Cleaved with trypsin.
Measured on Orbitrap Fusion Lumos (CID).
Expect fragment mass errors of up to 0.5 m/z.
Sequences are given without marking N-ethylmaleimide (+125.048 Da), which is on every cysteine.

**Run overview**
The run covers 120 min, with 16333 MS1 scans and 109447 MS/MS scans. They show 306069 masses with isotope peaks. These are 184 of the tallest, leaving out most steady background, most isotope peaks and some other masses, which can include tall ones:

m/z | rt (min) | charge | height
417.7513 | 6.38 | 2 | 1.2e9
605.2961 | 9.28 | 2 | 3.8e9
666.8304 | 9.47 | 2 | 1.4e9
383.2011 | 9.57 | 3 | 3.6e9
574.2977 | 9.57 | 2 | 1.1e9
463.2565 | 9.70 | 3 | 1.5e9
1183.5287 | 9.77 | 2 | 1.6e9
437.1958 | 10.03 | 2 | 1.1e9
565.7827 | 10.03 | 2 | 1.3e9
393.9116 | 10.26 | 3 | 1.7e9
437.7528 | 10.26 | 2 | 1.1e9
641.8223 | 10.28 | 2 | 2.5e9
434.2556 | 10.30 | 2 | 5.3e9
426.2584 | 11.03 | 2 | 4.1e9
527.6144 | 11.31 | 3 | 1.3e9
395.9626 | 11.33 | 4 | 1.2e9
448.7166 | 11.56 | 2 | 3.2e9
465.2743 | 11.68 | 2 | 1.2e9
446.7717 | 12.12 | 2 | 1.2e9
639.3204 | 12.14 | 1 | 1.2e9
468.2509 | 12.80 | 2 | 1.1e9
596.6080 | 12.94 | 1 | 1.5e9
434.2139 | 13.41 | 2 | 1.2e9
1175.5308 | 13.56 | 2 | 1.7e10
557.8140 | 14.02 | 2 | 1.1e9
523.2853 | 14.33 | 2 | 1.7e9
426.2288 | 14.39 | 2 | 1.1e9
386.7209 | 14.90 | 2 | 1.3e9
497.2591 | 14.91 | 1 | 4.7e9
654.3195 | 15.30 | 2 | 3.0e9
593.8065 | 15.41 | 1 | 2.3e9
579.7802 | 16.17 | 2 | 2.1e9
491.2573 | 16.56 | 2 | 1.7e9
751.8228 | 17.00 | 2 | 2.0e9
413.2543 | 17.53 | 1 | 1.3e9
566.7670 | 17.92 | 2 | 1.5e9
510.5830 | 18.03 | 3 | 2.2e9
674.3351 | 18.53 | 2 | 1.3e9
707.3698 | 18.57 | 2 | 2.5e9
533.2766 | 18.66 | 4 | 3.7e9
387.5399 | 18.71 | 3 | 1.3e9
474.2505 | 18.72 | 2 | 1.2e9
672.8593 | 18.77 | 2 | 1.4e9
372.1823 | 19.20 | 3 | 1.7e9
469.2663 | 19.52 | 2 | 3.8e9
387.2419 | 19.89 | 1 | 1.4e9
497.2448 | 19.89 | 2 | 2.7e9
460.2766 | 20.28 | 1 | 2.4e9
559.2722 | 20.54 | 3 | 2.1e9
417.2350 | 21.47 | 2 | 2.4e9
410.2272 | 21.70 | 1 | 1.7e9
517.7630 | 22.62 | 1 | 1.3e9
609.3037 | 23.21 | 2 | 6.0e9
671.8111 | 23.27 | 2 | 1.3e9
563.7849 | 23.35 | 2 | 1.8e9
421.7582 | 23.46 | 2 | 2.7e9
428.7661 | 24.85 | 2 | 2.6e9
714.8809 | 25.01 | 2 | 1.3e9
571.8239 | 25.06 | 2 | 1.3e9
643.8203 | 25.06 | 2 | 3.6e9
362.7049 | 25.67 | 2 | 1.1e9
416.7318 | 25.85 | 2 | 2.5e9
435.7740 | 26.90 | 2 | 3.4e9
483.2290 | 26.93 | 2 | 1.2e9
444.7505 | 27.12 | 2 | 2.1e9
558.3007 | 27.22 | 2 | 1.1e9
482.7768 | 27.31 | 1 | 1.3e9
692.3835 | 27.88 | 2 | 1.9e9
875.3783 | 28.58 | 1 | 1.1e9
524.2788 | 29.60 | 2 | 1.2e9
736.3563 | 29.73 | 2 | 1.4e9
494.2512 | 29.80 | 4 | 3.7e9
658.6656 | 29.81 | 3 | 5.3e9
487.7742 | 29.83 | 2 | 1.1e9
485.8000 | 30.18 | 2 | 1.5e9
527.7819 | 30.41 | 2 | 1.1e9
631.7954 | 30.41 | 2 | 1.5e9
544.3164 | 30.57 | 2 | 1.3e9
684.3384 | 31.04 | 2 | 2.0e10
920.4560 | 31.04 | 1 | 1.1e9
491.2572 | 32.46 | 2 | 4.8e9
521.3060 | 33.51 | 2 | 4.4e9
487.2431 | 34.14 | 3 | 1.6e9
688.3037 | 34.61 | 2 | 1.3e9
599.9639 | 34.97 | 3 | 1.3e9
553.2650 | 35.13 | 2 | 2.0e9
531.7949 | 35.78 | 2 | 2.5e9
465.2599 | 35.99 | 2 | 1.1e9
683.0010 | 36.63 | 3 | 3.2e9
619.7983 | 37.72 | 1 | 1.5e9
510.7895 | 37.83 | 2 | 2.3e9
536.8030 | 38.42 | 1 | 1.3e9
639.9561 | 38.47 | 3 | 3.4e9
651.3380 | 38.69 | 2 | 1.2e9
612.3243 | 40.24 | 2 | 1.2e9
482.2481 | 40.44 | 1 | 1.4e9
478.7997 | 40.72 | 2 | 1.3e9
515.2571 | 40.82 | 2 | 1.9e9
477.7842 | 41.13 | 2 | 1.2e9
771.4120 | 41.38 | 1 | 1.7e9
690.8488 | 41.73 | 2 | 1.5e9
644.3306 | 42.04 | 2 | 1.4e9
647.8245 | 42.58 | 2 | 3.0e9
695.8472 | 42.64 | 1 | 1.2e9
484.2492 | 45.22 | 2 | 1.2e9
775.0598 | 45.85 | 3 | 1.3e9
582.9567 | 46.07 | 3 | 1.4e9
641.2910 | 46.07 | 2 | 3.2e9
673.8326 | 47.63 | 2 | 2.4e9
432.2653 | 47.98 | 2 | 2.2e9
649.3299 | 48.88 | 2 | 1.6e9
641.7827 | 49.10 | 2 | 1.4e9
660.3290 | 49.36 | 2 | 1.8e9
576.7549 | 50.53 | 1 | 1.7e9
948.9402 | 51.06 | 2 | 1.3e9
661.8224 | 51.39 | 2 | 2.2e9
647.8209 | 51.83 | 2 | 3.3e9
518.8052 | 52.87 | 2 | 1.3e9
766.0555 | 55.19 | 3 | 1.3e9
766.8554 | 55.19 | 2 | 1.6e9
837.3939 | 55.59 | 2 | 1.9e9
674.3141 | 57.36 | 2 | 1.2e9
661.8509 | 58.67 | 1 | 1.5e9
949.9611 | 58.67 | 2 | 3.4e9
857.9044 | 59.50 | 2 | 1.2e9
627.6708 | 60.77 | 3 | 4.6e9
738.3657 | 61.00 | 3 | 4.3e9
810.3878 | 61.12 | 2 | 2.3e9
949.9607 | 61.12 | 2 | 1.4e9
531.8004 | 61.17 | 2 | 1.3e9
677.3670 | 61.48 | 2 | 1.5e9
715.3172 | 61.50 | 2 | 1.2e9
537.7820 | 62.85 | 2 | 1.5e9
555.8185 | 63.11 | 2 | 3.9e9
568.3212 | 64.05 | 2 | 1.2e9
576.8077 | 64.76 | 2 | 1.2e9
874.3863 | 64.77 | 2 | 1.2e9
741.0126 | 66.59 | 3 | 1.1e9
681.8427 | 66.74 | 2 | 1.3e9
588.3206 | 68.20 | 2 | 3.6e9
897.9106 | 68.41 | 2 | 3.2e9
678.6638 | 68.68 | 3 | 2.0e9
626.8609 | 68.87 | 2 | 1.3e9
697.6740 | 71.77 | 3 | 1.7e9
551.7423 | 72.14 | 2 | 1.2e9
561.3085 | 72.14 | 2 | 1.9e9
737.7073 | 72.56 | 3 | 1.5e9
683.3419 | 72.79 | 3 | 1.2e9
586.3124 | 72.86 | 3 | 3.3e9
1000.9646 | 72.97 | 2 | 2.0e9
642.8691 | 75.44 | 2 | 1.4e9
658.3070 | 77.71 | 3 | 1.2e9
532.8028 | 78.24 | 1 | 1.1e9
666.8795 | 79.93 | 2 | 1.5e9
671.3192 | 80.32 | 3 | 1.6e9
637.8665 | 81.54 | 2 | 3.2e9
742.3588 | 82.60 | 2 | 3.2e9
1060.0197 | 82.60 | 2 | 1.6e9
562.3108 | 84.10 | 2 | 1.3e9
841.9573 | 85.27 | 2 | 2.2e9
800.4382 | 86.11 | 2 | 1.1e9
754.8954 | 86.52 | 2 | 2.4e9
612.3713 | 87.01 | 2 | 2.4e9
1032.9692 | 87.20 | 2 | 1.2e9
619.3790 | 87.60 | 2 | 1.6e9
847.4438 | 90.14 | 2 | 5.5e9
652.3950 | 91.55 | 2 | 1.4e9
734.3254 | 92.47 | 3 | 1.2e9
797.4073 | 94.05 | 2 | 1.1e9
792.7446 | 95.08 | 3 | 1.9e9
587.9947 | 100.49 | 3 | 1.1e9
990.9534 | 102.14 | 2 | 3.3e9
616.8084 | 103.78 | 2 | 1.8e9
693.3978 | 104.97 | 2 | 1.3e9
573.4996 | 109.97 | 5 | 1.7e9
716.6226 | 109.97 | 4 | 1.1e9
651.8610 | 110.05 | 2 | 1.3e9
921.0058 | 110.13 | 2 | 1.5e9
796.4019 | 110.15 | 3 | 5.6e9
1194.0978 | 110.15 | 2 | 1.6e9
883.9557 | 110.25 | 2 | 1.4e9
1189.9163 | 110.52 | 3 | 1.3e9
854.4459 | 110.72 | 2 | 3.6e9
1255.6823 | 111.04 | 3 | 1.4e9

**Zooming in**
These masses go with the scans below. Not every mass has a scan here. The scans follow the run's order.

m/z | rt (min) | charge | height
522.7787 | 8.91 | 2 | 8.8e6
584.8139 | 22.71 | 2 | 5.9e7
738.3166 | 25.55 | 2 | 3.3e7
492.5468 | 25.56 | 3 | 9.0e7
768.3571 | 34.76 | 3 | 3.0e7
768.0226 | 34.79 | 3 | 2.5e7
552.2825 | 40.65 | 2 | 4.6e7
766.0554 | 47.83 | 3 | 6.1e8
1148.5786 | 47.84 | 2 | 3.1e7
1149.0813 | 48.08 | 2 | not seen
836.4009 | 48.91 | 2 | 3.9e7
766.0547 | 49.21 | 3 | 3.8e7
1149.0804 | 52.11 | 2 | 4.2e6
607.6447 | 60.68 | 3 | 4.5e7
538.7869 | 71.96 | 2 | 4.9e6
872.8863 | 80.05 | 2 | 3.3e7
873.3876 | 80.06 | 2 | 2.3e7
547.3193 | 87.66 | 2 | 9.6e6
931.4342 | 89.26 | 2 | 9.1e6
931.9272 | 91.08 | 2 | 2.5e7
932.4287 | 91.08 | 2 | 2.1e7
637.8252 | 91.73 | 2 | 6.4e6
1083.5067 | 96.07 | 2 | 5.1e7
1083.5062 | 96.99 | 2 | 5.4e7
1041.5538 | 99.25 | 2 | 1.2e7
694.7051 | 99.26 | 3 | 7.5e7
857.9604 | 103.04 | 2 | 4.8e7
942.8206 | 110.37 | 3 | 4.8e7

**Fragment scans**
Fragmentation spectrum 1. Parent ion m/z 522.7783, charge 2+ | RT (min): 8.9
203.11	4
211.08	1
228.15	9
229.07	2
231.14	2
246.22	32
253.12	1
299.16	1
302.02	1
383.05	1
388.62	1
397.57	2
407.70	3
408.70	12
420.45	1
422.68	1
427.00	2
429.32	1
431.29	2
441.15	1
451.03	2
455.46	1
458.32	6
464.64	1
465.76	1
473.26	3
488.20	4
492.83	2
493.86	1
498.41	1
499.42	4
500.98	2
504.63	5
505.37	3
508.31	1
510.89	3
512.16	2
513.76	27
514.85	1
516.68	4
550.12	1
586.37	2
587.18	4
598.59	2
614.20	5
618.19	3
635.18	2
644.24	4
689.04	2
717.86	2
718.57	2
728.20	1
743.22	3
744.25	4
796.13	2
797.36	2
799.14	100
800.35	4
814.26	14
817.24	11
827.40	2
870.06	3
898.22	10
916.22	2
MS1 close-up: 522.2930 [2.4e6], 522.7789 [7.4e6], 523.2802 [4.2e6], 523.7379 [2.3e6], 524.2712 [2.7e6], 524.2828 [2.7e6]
Assignments: 246.22 = y2 +VK, 614.20 = y5 +RPD, 743.22 = y6 +E, 814.26 = y7 +A, 407.70 = y7++, 231.14 = b2 +MV, 587.18 = b5 +AER, 799.14 = b7 +PD, 898.22 = b8 +V, 228.15 = y2-H2O, 203.11 = a2, 513.76 = precursor-H2O++
Best candidate: MVAERPDVK (90%)

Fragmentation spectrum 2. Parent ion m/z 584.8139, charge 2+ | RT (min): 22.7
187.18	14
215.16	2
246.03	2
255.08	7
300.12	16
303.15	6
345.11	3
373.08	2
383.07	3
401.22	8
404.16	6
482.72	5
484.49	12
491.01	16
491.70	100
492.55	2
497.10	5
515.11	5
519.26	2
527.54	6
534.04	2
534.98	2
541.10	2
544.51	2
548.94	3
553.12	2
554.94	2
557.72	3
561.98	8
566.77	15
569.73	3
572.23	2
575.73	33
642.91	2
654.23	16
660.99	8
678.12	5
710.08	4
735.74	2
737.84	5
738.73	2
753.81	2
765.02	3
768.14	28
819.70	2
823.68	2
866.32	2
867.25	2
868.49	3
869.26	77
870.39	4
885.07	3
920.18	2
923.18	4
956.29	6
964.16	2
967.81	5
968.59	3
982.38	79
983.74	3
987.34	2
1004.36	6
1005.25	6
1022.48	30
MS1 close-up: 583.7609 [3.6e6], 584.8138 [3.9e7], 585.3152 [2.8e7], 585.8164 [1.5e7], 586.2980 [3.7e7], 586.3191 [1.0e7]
Assignments: 303.15 = y3 +GVK, 404.16 = y4 +T, 491.01 = y5 +S, 654.23 = y6 +Y, 768.14 = y7 +N, 869.26 = y8 +T, 982.38 = y9 +I, 491.70 = y9++, 187.18 = b2 +SV, 300.12 = b3 +I, 401.22 = b4 +T, 515.11 = b5 +N, 678.12 = b6 +Y, 866.32 = b8 +ST, 923.18 = b9 +G, 1022.48 = b10 +V, 383.07 = b4-H2O, 497.10 = b5-H2O, 1004.36 = b10-H2O, 373.08 = a4, 575.73 = precursor-H2O++, 870.39 = y8 isotope
Best candidate: SVITNYSTGVK (99%)

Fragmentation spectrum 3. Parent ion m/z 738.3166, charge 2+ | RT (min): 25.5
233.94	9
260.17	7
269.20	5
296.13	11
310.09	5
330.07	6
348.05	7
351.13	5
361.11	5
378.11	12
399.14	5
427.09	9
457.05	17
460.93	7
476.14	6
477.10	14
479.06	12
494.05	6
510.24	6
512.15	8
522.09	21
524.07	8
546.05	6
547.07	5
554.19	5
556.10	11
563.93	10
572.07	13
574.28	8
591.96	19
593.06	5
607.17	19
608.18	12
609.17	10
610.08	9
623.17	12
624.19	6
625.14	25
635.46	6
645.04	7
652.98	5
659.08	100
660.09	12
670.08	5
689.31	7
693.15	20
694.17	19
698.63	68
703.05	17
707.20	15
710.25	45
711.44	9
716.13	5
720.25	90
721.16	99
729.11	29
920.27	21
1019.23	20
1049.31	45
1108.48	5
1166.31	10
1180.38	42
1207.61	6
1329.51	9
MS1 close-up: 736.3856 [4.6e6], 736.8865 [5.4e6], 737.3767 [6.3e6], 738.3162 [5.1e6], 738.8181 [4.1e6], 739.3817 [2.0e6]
Assignments: 310.09 = y2 +YK, 457.05 = y3 +F, 572.07 = y4 +D, 920.27 = y7 +NAY, 1049.31 = y8 +E, 1180.38 = y9 +M, 659.08 = y10++ +H, 710.25 = y11++ +T, 296.13 = b3 +GTH, 427.09 = b4 +M, 556.10 = b5 +E, 670.08 = b6 +N, 1019.23 = b9 +AYD, 510.24 = b9++, 1166.31 = b10 +F, 1329.51 = b11 +Y, 554.19 = y4-H2O, 652.98 = b6-NH3, 399.14 = a4, 729.11 = precursor-H2O++
Best candidate: GTHMENAYDFYK (99%)

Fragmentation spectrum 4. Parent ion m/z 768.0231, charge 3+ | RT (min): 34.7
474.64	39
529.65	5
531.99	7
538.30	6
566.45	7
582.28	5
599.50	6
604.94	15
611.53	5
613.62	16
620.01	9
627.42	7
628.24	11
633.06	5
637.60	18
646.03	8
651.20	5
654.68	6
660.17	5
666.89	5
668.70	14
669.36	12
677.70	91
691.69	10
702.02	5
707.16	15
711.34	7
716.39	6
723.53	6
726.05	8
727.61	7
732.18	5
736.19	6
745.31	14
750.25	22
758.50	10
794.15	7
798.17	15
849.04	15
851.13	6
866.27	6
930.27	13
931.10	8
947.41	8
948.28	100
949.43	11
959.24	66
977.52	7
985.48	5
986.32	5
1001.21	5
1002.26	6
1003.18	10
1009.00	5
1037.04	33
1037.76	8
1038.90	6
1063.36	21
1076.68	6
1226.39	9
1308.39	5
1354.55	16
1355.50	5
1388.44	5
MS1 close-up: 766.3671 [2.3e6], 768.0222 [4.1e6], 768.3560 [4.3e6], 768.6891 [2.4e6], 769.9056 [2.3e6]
Assignments: 707.16 = y6, 794.15 = y7 +S, 948.28 = y9 +PG, 474.64 = y9++, 620.01 = y11++ +YQ, 959.24 = y17++, 1063.36 = b9, 1226.39 = b10 +Y, 613.62 = b10++, 1354.55 = b11 +Q, 677.70 = b11++, 726.05 = b12++ +P, 798.17 = b14++ +GS, 930.27 = y9-H2O, 732.18 = b6-NH3, 604.94 = b10-H2O++, 668.70 = b11-H2O++, 931.10 = y9-H2O isotope, 949.43 = y9 isotope, 1355.50 = b11 isotope
Best candidate: GVCVHQNAEYQPGSPVYSNK (90%)

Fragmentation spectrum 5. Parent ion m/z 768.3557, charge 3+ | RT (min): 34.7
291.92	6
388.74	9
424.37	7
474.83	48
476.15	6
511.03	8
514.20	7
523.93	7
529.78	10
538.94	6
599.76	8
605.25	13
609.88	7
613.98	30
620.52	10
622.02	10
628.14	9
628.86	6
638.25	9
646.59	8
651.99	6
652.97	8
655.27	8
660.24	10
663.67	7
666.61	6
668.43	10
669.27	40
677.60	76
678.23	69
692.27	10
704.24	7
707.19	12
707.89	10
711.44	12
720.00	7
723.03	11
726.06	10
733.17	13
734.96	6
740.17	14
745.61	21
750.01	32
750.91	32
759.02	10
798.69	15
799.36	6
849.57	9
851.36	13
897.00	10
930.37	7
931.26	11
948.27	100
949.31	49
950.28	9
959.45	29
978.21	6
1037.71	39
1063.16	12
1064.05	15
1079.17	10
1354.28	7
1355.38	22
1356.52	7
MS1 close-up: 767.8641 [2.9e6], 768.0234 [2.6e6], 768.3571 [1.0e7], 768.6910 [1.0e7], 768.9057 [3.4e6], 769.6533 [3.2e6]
Assignments: 511.03 = y4, 707.19 = y6 +PV, 851.36 = y8 +GS, 948.27 = y9 +P, 474.83 = y9++, 538.94 = y10++ +Q, 620.52 = y11++ +Y, 720.00 = y13++ +AE, 959.45 = y17++, 1063.16 = b9, 613.98 = b10++ +Y, 1354.28 = b11 +Q, 677.60 = b11++, 726.06 = b12++ +P, 798.69 = b14++ +GS, 930.37 = y9-H2O, 931.26 = y9-NH3, 529.78 = y10-H2O++, 745.61 = b13-H2O++, 669.27 = b11-NH3++ or b11-H2O++, 949.31 = y9 isotope
Best candidate: GVCVHQNAEYQPGSPVYSNK selected as M+1 (80%); or GVCVHQN(+0.98)AEYQPGSPVYSNK (10%); or GVCVHQ(+0.98)NAEYQPGSPVYSNK (10%)

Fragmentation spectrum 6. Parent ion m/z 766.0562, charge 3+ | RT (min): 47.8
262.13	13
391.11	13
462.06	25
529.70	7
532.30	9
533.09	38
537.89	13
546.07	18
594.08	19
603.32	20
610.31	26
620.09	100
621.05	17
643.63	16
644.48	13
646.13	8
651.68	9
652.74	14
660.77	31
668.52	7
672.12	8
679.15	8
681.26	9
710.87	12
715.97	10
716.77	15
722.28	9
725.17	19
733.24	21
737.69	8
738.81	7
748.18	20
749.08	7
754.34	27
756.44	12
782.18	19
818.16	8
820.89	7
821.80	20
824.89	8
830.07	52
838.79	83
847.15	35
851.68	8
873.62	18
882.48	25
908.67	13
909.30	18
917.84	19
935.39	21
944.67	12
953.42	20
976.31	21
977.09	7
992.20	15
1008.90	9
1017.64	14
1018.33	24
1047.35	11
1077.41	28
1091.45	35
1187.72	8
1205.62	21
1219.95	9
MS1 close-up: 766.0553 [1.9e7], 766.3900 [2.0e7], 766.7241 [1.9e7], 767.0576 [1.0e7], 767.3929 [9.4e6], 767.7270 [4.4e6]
Assignments: 262.13 = y2 +SR, 391.11 = y3 +E, 462.06 = y4 +A, 533.09 = y5 +A, 620.09 = y6 +S, 733.24 = y7 +L, 847.15 = y8 +N, 976.31 = y9 +E, 1077.41 = y10 +T, 603.32 = y11++ +Q, 652.74 = y12++ +V, 681.26 = y13++ +G, 737.69 = y14++ +L, 851.68 = y16++ +NN, 935.39 = b8, 1091.45 = b10 +GV, 546.07 = b10++, 610.31 = b11++ +Q, 660.77 = b12++ +T, 725.17 = b13++ +E, 782.18 = b14++ +N, 838.79 = b15++ +L, 882.48 = b16++ +S, 917.84 = b17++ +A, 953.42 = b18++ +A, 672.12 = y13-H2O++, 651.68 = b12-H2O++, 830.07 = b15-H2O++, 1008.90 = b19-H2O++, 594.08 = b5 or y11-H2O++, 1018.33 = b19++ or y19-H2O++, 621.05 = y6 isotope
Best candidate: LEHTINNLGVQTENLSAAESR (99%)

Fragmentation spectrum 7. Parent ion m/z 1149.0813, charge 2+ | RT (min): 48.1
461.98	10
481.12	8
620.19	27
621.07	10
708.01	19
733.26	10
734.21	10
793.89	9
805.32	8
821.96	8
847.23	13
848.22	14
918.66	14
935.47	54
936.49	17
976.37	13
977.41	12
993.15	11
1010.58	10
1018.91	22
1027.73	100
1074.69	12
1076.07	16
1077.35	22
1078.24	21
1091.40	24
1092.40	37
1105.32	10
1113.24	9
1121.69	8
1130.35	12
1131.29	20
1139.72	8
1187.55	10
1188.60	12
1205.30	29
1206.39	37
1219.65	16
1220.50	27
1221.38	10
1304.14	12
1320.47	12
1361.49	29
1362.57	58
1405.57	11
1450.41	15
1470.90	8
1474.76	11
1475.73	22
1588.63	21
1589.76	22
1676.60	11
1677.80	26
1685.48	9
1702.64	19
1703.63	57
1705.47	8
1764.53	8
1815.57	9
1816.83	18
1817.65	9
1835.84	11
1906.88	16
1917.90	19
Assignments: 461.98 = y4, 620.19 = y6 +SA, 733.26 = y7 +L, 847.23 = y8 +N, 976.37 = y9 +E, 1077.35 = y10 +T, 1205.30 = y11 +Q, 1361.49 = y13 +GV, 1588.63 = y15 +NL, 1702.64 = y16 +N, 1027.73 = y19++ +HTI, 1092.40 = y20++ +E, 481.12 = b4, 935.47 = b8, 1091.40 = b10 +GV, 1320.47 = b12 +QT, 1676.60 = b15 +ENL, 805.32 = b7-NH3, 1816.83 = b17-H2O, 621.07 = y6 isotope, 936.49 = b8 isotope, 1589.76 = y15 isotope, 1817.65 = b17-H2O isotope
Best candidate: LEHTINNLGVQTENLSAAESR selected as M+1 (80%); or LEHTINNLGVQTEN(+0.98)LSAAESR (10%); or LEHTINNLGVQ(+0.98)TENLSAAESR (5%)

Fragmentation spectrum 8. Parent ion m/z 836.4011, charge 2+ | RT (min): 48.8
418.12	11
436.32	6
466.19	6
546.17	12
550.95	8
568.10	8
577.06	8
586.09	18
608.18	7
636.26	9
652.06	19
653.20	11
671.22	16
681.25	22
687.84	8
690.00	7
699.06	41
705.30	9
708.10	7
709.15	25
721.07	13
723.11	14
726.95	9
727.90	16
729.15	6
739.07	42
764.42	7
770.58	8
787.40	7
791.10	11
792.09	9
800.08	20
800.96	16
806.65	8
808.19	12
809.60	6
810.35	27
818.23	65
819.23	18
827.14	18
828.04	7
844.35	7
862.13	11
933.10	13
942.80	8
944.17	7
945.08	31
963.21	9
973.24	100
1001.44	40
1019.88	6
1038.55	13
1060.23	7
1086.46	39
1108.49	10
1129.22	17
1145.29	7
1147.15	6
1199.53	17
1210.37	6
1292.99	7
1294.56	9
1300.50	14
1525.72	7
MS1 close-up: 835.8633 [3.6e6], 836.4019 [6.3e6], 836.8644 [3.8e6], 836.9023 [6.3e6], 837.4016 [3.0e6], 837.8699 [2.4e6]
Assignments: 418.12 = y3 +NER, 546.17 = y4 +Q, 709.15 = y5 +Y, 810.35 = y6 +T, 973.24 = y7 +Y, 1086.46 = y8 +I, 1199.53 = y9 +L, 1300.50 = y10 +T, 586.09 = b6, 699.06 = b7 +I, 862.13 = b8 +Y, 963.21 = b9 +T, 568.10 = b6-H2O, 681.25 = b7-H2O, 844.35 = b8-H2O, 1108.49 = b10-H2O, 671.22 = a7, 827.14 = precursor-H2O++
Best candidate: DQGATLIYTYQNER (99%)

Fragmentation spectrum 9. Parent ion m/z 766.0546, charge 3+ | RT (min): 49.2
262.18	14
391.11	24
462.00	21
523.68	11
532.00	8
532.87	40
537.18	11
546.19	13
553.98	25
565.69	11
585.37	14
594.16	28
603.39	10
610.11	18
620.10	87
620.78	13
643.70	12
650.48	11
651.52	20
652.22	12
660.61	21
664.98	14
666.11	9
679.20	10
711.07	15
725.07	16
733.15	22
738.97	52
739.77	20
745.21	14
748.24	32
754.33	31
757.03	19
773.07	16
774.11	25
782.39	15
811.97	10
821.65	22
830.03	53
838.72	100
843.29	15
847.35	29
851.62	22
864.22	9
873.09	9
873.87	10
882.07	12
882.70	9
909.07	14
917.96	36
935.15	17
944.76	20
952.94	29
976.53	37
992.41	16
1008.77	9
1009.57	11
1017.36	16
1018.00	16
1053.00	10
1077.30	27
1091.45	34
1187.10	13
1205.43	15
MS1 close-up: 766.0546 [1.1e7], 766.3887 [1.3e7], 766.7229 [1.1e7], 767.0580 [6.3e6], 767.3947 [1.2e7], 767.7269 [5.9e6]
The same precursor as scan 6. Shared peaks include scan 6's y5, y6, y7, y8, y9, y10, y11++ and y16++.
Assignments: 262.18 = y2 +SR, 391.11 = y3 +E, 462.00 = y4 +A, 532.87 = y5 +A, 620.10 = y6 +S, 733.15 = y7 +L, 847.35 = y8 +N, 976.53 = y9 +E, 1077.30 = y10 +T, 1205.43 = y11 +Q, 603.39 = y11++, 851.62 = y16++, 594.16 = b5, 935.15 = b8 +NNL, 992.41 = b9 +G, 1091.45 = b10 +V, 546.19 = b10++, 610.11 = b11++ +Q, 660.61 = b12++ +T, 725.07 = b13++ +E, 782.39 = b14++ +N, 838.72 = b15++ +L, 917.96 = b17++ +SA, 1018.00 = b19++ +AE
Best candidate: LEHTINNLGVQTENLSAAESR (99%)

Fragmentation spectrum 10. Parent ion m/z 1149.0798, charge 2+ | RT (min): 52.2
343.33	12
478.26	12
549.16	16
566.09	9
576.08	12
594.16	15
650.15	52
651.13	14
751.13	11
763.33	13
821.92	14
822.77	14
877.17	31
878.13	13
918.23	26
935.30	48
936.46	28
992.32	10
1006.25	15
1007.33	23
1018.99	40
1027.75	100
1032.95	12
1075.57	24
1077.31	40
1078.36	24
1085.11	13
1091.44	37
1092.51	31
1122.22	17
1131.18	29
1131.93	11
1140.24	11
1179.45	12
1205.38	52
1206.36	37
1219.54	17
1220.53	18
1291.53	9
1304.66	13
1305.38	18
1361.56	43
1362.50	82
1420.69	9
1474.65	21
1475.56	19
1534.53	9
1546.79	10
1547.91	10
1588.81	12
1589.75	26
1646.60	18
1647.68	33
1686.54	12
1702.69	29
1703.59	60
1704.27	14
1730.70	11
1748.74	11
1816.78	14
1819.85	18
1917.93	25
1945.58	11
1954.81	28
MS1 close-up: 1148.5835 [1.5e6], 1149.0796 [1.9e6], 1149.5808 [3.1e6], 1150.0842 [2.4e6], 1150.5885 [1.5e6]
Assignments: 1077.31 = y10, 1205.38 = y11 +Q, 1304.66 = y12 +V, 1361.56 = y13 +G, 1474.65 = y14 +L, 1588.81 = y15 +N, 1702.69 = y16 +N, 1027.75 = y19++ +HTI, 594.16 = b5, 935.30 = b8 +NNL, 992.32 = b9 +G, 1091.44 = b10 +V, 1219.54 = b11 +Q, 1816.78 = b17-H2O, 936.46 = b8 isotope, 1078.36 = y10 isotope, 1092.51 = b10 isotope, 1206.36 = y11 isotope, 1475.56 = y14 isotope
Best candidate: LEHTINNLGVQTENLSAAESR selected as M+1 (95%)

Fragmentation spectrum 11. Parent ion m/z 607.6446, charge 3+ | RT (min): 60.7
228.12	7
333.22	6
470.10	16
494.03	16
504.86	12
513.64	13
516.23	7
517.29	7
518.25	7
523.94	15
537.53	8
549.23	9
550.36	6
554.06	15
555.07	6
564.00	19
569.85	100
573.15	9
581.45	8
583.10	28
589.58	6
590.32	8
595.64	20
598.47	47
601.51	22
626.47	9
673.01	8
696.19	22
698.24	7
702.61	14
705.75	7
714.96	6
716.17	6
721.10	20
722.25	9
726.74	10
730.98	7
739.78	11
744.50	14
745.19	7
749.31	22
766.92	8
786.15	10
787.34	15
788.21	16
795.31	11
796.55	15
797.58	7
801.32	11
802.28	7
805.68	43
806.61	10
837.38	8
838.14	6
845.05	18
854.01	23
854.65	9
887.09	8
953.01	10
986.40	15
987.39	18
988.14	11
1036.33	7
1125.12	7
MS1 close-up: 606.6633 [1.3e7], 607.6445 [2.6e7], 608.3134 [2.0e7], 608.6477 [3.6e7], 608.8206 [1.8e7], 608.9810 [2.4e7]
Assignments: 333.22 = y3 +GEK, 470.10 = y4 +H, 583.10 = y5 +I, 696.19 = y6 +I, 513.64 = y10++, 805.68 = y14++, 854.65 = y15++ +P, 569.85 = y15+++, 795.31 = b6, 1036.33 = b9-H2O, 554.06 = b10-H2O++, 749.31 = y13++ or y7-H2O, 601.51 = precursor-H2O+++
Best candidate: LPLCQDTGTAIIHGEK (99%)

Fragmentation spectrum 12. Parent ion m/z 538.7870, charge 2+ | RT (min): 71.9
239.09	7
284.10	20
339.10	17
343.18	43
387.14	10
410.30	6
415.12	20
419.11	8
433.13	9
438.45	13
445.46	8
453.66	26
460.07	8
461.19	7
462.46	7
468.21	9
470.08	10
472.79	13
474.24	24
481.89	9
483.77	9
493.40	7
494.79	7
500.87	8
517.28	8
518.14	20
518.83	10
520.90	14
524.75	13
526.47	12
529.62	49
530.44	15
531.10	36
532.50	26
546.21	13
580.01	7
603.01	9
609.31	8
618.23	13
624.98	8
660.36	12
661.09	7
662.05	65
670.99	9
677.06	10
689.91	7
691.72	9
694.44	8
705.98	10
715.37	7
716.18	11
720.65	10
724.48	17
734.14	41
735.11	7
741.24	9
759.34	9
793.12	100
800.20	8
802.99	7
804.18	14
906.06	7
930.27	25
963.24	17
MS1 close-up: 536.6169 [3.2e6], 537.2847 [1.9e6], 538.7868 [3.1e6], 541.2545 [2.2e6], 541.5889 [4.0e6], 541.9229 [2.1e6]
Assignments: 343.18 = y3 +PVK, 474.24 = y4 +M, 531.10 = y5 +G, 662.05 = y6 +M, 793.12 = y7 +M, 453.66 = y8++ +I, 963.24 = y9 +G, 284.10 = b3 +LGI, 415.12 = b4 +M, 546.21 = b5 +M, 603.01 = b6 +G, 734.14 = b7 +M, 930.27 = b9 +PV, 716.18 = b7-H2O, 387.14 = a4, 529.62 = precursor-H2O++, 735.11 = b7 isotope
Best candidate: LGIMMGMPVK (99%)

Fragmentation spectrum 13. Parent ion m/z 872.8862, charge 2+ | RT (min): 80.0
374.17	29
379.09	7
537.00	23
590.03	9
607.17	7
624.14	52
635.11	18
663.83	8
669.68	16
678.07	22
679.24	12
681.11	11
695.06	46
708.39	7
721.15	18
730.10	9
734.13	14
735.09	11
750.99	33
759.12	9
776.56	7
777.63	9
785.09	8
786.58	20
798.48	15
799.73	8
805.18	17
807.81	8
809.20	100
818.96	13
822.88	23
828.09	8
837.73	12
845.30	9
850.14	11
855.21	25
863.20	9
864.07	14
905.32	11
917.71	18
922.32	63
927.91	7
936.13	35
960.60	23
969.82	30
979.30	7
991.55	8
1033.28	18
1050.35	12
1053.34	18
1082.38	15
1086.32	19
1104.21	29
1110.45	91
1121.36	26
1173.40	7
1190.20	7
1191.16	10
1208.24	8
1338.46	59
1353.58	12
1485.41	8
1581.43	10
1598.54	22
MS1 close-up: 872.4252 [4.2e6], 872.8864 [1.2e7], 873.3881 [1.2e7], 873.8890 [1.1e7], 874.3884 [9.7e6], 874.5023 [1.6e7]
Assignments: 374.17 = y3 +NLK, 537.00 = y4 +Y, 624.14 = y5 +S, 695.06 = y6 +A, 809.20 = y7 +N, 922.32 = y8 +L, 1053.34 = y9 +M, 1110.45 = y10 +G, 1338.46 = y11 +C, 669.68 = y11++, 750.99 = y12++ +Y, 635.11 = b5, 936.13 = b8 +GML, 1050.35 = b9 +N, 1121.36 = b10 +A, 1208.24 = b11 +S, 1485.41 = b13 +YN, 1598.54 = b14 +L, 678.07 = y6-NH3, 905.32 = y8-NH3, 805.18 = b7-H2O, 1033.28 = b9-NH3, 1104.21 = b10-NH3, 1190.20 = b11-H2O, 1191.16 = b11-NH3, 1581.43 = b14-NH3, 379.09 = a4, 679.24 = y6-NH3 isotope
Best candidate: GDAYCGMLNASYNLK (99%)

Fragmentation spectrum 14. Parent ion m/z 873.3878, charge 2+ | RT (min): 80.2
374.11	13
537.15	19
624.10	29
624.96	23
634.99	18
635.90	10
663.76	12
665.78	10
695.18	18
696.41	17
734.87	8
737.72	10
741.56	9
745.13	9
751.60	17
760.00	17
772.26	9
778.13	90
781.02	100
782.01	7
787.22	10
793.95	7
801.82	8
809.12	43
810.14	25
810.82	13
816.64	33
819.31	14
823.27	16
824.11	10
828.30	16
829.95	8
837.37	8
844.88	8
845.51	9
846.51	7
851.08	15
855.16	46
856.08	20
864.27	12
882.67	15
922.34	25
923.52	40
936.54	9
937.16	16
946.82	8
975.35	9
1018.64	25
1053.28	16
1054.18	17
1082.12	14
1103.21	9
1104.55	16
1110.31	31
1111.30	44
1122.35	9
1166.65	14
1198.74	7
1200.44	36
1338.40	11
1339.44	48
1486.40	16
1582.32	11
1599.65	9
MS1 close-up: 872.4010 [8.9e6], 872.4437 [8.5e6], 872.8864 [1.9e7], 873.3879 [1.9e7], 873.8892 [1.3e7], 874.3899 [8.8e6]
Compared with scan 13, this peptide measures about 1.00 Da heavier. Shared peaks include that scan's b5, y3, y4, y5 and y6.
Assignments: 374.11 = y3 +NLK, 537.15 = y4 +Y, 624.10 = y5 +S, 695.18 = y6 +A, 923.52 = y8 +LN(+0.98), 1054.18 = y9 +M, 1111.30 = y10 +G, 1339.44 = y11 +C, 751.60 = y12++ +Y, 787.22 = y13++ +A, 844.88 = y14++ +D, 634.99 = b5, 1122.35 = b10, 1486.40 = b13 +SYN, 778.13 = y13-H2O++, 1582.32 = b14-NH3, 864.27 = precursor-H2O++, 635.90 = b5 isotope
Best candidate: GDAYCGMLN(+0.98)ASYNLK (70%); or GDAYCGMLNASYNLK selected as M+1 (15%)

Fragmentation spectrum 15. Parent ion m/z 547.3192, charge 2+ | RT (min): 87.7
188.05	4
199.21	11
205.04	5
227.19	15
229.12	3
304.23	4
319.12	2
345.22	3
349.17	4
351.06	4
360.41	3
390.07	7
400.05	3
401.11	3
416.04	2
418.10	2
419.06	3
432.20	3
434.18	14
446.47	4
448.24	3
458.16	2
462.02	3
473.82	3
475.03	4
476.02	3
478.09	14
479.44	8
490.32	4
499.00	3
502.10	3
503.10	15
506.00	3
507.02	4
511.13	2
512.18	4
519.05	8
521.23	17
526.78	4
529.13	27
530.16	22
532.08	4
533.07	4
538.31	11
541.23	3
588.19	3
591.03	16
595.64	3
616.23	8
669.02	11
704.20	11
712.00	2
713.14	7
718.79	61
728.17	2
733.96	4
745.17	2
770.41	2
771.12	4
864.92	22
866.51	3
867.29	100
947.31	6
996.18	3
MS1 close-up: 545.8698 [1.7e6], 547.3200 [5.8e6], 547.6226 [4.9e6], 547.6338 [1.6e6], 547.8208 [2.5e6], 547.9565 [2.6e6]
Assignments: 349.17 = y3 +MAK, 478.09 = y4 +E, 591.03 = y5 +L, 704.20 = y6 +L, 867.29 = y7 +Y, 434.18 = y7++, 227.19 = b2 +IL, 390.07 = b3 +Y, 503.10 = b4 +L, 616.23 = b5 +L, 947.31 = b8 +EMA, 538.31 = precursor-H2O++
Best candidate: ILYLLEMAK (99%)

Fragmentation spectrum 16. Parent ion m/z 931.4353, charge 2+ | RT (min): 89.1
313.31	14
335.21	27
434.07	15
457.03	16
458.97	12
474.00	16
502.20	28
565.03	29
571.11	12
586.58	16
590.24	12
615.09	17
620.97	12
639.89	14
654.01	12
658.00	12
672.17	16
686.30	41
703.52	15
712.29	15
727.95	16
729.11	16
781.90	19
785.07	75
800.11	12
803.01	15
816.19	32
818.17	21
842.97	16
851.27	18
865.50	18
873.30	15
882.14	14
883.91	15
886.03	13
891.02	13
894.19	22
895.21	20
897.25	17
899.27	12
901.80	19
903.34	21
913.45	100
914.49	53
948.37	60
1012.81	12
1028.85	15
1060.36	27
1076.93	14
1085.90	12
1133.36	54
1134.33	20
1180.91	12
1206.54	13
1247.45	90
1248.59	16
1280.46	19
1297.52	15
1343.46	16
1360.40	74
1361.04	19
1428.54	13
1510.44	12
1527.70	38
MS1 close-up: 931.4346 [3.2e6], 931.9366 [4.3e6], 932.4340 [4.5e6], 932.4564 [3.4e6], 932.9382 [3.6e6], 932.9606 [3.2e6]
Assignments: 335.21 = y3 +GMK, 434.07 = y4 +V, 565.03 = y5 +M, 785.07 = y7 +GY, 948.37 = y8 +Y, 1133.36 = y10 +GQ, 1247.45 = y11 +N, 1360.40 = y12 +L, 803.01 = y14++ +MI, 502.20 = b5, 615.09 = b6 +L, 1297.52 = b12, 1428.54 = b13 +M, 1527.70 = b14 +V, 1343.46 = y12-NH3, 712.29 = b7-NH3, 897.25 = b9-NH3, 1060.36 = b10-NH3, 1280.46 = b12-NH3, 1248.59 = y11 isotope
Best candidate: AADMILNGQYGYMVGMK (99%)

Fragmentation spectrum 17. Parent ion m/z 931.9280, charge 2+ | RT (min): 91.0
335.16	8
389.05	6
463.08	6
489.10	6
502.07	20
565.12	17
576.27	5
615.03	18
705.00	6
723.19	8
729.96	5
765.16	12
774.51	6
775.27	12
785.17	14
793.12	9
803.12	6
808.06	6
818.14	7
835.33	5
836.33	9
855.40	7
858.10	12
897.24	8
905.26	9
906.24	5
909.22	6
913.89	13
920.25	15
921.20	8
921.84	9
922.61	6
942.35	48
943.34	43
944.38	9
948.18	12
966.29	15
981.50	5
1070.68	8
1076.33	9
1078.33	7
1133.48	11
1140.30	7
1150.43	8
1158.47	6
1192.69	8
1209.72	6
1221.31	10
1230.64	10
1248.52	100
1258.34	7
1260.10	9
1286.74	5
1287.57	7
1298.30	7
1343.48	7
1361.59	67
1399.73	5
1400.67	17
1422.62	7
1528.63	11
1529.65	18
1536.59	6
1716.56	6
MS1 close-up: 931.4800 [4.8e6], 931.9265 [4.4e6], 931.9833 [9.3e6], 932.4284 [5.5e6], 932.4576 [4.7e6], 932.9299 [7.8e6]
Compared with scan 16, this peptide measures about 0.99 Da heavier. The peaks in common include that scan's b5, b6, y3, y5, y7, y8 and y10.
Assignments: 335.16 = y3 +GMK, 565.12 = y5 +MV, 785.17 = y7 +GY, 948.18 = y8 +Y, 1076.33 = y9 +Q, 1133.48 = y10 +G, 1248.52 = y11 +N(+0.98), 1361.59 = y12 +L, 389.05 = b4, 502.07 = b5 +I, 615.03 = b6 +L, 1078.33 = b10, 1298.30 = b12 +GY, 1528.63 = b14 +MV, 1716.56 = b16 +GM, 1343.48 = y12-H2O, 897.24 = b9-H2O
Best candidate: AADMILN(+0.98)GQYGYMVGMK (99%)

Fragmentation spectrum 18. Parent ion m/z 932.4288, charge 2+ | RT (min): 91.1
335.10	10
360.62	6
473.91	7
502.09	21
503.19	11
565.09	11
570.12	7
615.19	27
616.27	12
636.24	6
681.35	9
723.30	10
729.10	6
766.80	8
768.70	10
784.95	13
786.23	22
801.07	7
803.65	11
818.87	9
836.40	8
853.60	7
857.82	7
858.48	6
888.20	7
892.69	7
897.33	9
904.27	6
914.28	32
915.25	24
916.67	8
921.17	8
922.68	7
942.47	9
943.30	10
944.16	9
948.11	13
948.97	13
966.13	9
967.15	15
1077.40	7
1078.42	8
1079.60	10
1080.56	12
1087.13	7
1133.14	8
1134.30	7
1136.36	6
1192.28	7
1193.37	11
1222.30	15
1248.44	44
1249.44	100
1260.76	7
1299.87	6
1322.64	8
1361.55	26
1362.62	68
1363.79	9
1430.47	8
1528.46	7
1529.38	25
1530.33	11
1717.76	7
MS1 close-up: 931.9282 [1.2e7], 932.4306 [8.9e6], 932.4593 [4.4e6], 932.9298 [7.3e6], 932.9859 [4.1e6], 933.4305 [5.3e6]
Assignments: 335.10 = y3 +GMK, 565.09 = y5 +MV, 1077.40 = y9, 1248.44 = y11 +NG, 1361.55 = y12 +L, 681.35 = y12++, 502.09 = b5, 615.19 = b6 +L, 729.10 = b7 +N, 786.23 = b8 +G, 1078.42 = b10 +Q(+0.98)Y, 1528.46 = b14, 897.33 = b9-H2O, 616.27 = b6 isotope
Best candidate: AADMILNGQ(+0.98)YGYMVGMK selected as M+1 (80%); or AADMILN(+0.98)GQYGYMVGMK selected as M+1 (10%)

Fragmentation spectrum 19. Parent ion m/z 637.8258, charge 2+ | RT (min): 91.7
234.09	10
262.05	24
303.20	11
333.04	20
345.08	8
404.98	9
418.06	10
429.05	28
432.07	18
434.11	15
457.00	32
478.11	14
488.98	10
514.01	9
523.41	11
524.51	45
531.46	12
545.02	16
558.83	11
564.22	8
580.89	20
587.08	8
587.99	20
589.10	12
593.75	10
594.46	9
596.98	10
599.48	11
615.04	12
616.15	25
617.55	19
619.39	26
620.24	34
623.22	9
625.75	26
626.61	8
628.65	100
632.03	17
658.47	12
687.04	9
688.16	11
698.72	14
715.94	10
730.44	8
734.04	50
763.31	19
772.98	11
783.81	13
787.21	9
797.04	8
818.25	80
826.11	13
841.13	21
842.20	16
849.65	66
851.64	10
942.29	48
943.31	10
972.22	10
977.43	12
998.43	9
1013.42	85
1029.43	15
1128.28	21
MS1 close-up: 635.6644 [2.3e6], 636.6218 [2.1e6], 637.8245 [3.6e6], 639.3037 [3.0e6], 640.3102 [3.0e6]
Assignments: 478.11 = y4, 841.13 = y7 +SLY, 942.29 = y8 +T, 1013.42 = y9 +A, 580.89 = y10++ +F, 262.05 = b2 +NF, 333.04 = b3 +A, 434.11 = b4 +T, 1128.28 = b10, 623.22 = y5-H2O, 616.15 = b6-H2O, 234.09 = a2, 628.65 = precursor-H2O++, 943.31 = y8 isotope
Best candidate: NFATSLYSMIK (80%)

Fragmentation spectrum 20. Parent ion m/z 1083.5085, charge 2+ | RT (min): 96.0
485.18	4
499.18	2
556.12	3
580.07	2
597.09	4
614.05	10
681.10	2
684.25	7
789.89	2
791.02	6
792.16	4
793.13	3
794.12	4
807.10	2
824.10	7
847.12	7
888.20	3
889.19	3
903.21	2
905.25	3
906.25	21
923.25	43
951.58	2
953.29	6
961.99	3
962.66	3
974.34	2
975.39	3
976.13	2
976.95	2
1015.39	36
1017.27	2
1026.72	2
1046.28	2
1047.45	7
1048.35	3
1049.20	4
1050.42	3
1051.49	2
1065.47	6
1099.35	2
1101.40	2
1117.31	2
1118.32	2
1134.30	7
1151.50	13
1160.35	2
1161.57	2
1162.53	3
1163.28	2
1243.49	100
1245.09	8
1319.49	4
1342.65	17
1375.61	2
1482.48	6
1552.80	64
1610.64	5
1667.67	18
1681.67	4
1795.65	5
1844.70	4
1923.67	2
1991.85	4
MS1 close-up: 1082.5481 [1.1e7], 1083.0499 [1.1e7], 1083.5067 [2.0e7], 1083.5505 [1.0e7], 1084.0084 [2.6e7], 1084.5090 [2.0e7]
Assignments: 485.18 = y3 +YFR, 556.12 = y4 +A, 684.25 = y5 +Q, 847.12 = y6 +Y, 1015.39 = y8 +PA, 1243.49 = y9 +C, 1342.65 = y10 +V, 1552.80 = y12 +PL, 1667.67 = y13 +D, 1795.65 = y14 +Q, 1923.67 = y15 +Q, 499.18 = b4, 614.05 = b5 +D, 824.10 = b7 +PL, 923.25 = b8 +V, 1151.50 = b9 +C, 1319.49 = b11 +PA, 1482.48 = b12 +Y, 1610.64 = b13 +Q, 1681.67 = b14 +A, 1844.70 = b15 +Y, 1991.85 = b16 +F, 597.09 = b5-NH3, 807.10 = b7-NH3, 905.25 = b8-H2O, 906.25 = b8-NH3, 1134.30 = b9-NH3
Best candidate: NQQQDPLVCPAYQAYFR (99%)

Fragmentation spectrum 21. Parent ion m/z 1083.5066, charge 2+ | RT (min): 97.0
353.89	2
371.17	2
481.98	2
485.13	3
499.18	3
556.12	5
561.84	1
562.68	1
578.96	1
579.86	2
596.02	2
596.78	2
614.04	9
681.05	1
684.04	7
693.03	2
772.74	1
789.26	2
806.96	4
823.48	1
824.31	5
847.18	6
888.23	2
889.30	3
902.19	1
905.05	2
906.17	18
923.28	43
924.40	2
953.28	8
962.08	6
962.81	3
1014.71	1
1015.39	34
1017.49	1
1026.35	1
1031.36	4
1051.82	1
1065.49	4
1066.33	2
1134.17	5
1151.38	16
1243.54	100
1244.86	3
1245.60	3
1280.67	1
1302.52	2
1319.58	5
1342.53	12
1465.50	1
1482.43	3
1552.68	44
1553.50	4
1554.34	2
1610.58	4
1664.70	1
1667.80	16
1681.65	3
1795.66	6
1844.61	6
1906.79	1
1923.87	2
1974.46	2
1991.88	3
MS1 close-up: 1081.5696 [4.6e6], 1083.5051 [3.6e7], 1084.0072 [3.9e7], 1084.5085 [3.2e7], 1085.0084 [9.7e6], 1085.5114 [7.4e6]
Same precursor as scan 20. The peaks in common include that scan's y5, y6, y8, y9, y10, y12, y13 and y14.
Assignments: 485.13 = y3 +YFR, 556.12 = y4 +A, 684.04 = y5 +Q, 847.18 = y6 +Y, 1015.39 = y8 +PA, 1243.54 = y9 +C, 1342.53 = y10 +V, 1552.68 = y12 +PL, 1667.80 = y13 +D, 1795.66 = y14 +Q, 499.18 = b4, 614.04 = b5 +D, 824.31 = b7 +PL, 923.28 = b8 +V, 1151.38 = b9 +C, 1319.58 = b11 +PA, 1482.43 = b12 +Y, 1610.58 = b13 +Q, 1681.65 = b14 +A, 1844.61 = b15 +Y, 1991.88 = b16 +F, 889.30 = y14-H2O++, 953.28 = y15-H2O++, 906.17 = b8-NH3, 1134.17 = b9-NH3, 924.40 = b8 isotope, 1553.50 = y12 isotope
Best candidate: NQQQDPLVCPAYQAYFR (99%)

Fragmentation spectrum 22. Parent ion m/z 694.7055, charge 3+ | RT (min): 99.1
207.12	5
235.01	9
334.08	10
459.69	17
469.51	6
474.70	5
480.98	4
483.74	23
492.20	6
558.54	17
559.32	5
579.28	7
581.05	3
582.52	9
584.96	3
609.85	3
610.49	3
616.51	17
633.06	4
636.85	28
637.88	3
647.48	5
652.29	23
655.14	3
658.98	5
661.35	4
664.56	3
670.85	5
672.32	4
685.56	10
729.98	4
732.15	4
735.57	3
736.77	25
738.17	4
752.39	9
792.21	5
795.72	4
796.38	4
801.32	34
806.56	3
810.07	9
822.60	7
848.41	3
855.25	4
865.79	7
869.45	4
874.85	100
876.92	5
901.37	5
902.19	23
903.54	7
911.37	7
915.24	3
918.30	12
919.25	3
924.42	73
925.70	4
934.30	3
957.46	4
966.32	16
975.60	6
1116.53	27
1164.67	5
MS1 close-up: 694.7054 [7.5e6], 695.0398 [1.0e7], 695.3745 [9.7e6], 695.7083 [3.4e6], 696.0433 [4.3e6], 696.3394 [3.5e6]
Assignments: 492.20 = y4, 579.28 = y5 +S, 918.30 = y8 +PEL, 459.69 = y8++, 1116.53 = y10 +PT, 558.54 = y10++, 636.85 = y11++ +R, 736.77 = y13++ +SL, 801.32 = y14++ +E, 874.85 = y15++ +F, 924.42 = y16++ +V, 235.01 = b2 +AY, 334.08 = b3 +V, 966.32 = b8, 483.74 = b8++, 1164.67 = b10 +PT, 582.52 = b10++, 752.39 = b13++ +PEL, 869.45 = b15++ +SF, 901.37 = y8-NH3, 207.12 = a2, 919.25 = y8 isotope
Best candidate: AYVFESLRPTPELSFAVR (99%)

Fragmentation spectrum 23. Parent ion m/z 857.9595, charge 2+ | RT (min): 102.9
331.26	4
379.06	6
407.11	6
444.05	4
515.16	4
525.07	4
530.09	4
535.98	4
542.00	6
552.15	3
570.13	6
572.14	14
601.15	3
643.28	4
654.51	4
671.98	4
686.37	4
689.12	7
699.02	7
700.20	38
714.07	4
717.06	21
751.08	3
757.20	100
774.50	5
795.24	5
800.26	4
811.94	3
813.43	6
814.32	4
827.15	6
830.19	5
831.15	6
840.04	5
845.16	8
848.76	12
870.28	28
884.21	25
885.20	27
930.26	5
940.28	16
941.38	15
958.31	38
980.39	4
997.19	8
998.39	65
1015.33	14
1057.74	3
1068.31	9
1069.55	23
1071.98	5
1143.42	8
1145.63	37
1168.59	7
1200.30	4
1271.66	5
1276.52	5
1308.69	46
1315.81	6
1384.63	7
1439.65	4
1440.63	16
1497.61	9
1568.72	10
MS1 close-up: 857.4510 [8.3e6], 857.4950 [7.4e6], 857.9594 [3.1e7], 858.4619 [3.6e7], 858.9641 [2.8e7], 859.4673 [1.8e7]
Assignments: 331.26 = y3 +LAK, 444.05 = y4 +L, 515.16 = y5 +A, 572.14 = y6 +G, 643.28 = y7 +A, 700.20 = y8 +G, 757.20 = y9 +G, 870.28 = y10 +I, 998.39 = y12 +GA, 1145.63 = y13 +F, 1308.69 = y14 +Y, 407.11 = b4, 570.13 = b5 +Y, 717.06 = b6 +F, 845.16 = b8 +GA, 958.31 = b9 +I, 1015.33 = b10 +G, 1143.42 = b12 +GA, 1200.30 = b13 +G, 1384.63 = b15 +AL, 1497.61 = b16 +L, 1568.72 = b17 +A, 980.39 = y12-H2O, 552.15 = b5-H2O, 699.02 = b6-H2O, 827.15 = b8-H2O, 940.28 = b9-H2O, 997.19 = b10-H2O, 542.00 = a5, 689.12 = a6, 930.26 = a9, 848.76 = precursor-H2O++
Best candidate: YSGVYFGAIGGAGALLAK (99%)

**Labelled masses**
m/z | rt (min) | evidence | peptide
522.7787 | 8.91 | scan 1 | MVAERPDVK
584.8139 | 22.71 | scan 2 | SVITNYSTGVK
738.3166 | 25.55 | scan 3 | GTHMENAYDFYK
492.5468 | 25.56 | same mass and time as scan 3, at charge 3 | GTHMENAYDFYK
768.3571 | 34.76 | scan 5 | GVCVHQNAEYQPGSPVYSNK selected as M+1 (uncertain)
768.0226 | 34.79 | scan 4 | GVCVHQNAEYQPGSPVYSNK
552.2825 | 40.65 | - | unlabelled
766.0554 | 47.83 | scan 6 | LEHTINNLGVQTENLSAAESR
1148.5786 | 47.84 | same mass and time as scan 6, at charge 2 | LEHTINNLGVQTENLSAAESR
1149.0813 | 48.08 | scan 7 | LEHTINNLGVQTENLSAAESR selected as M+1 (uncertain)
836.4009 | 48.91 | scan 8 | DQGATLIYTYQNER
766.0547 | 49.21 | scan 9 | LEHTINNLGVQTENLSAAESR
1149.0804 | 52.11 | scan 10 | LEHTINNLGVQTENLSAAESR selected as M+1
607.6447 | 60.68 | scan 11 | LPLCQDTGTAIIHGEK
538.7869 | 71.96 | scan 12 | LGIMMGMPVK
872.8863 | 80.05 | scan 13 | GDAYCGMLNASYNLK
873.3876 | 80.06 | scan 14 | GDAYCGMLN(+0.98)ASYNLK (uncertain)
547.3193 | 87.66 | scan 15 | ILYLLEMAK
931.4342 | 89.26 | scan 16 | AADMILNGQYGYMVGMK
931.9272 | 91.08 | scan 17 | AADMILN(+0.98)GQYGYMVGMK
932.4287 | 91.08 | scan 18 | AADMILNGQ(+0.98)YGYMVGMK selected as M+1 (uncertain)
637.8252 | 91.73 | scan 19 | NFATSLYSMIK (uncertain)
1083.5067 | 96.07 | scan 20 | NQQQDPLVCPAYQAYFR
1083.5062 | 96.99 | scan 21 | NQQQDPLVCPAYQAYFR
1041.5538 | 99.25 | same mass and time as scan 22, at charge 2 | AYVFESLRPTPELSFAVR
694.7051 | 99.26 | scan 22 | AYVFESLRPTPELSFAVR
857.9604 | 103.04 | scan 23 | YSGVYFGAIGGAGALLAK
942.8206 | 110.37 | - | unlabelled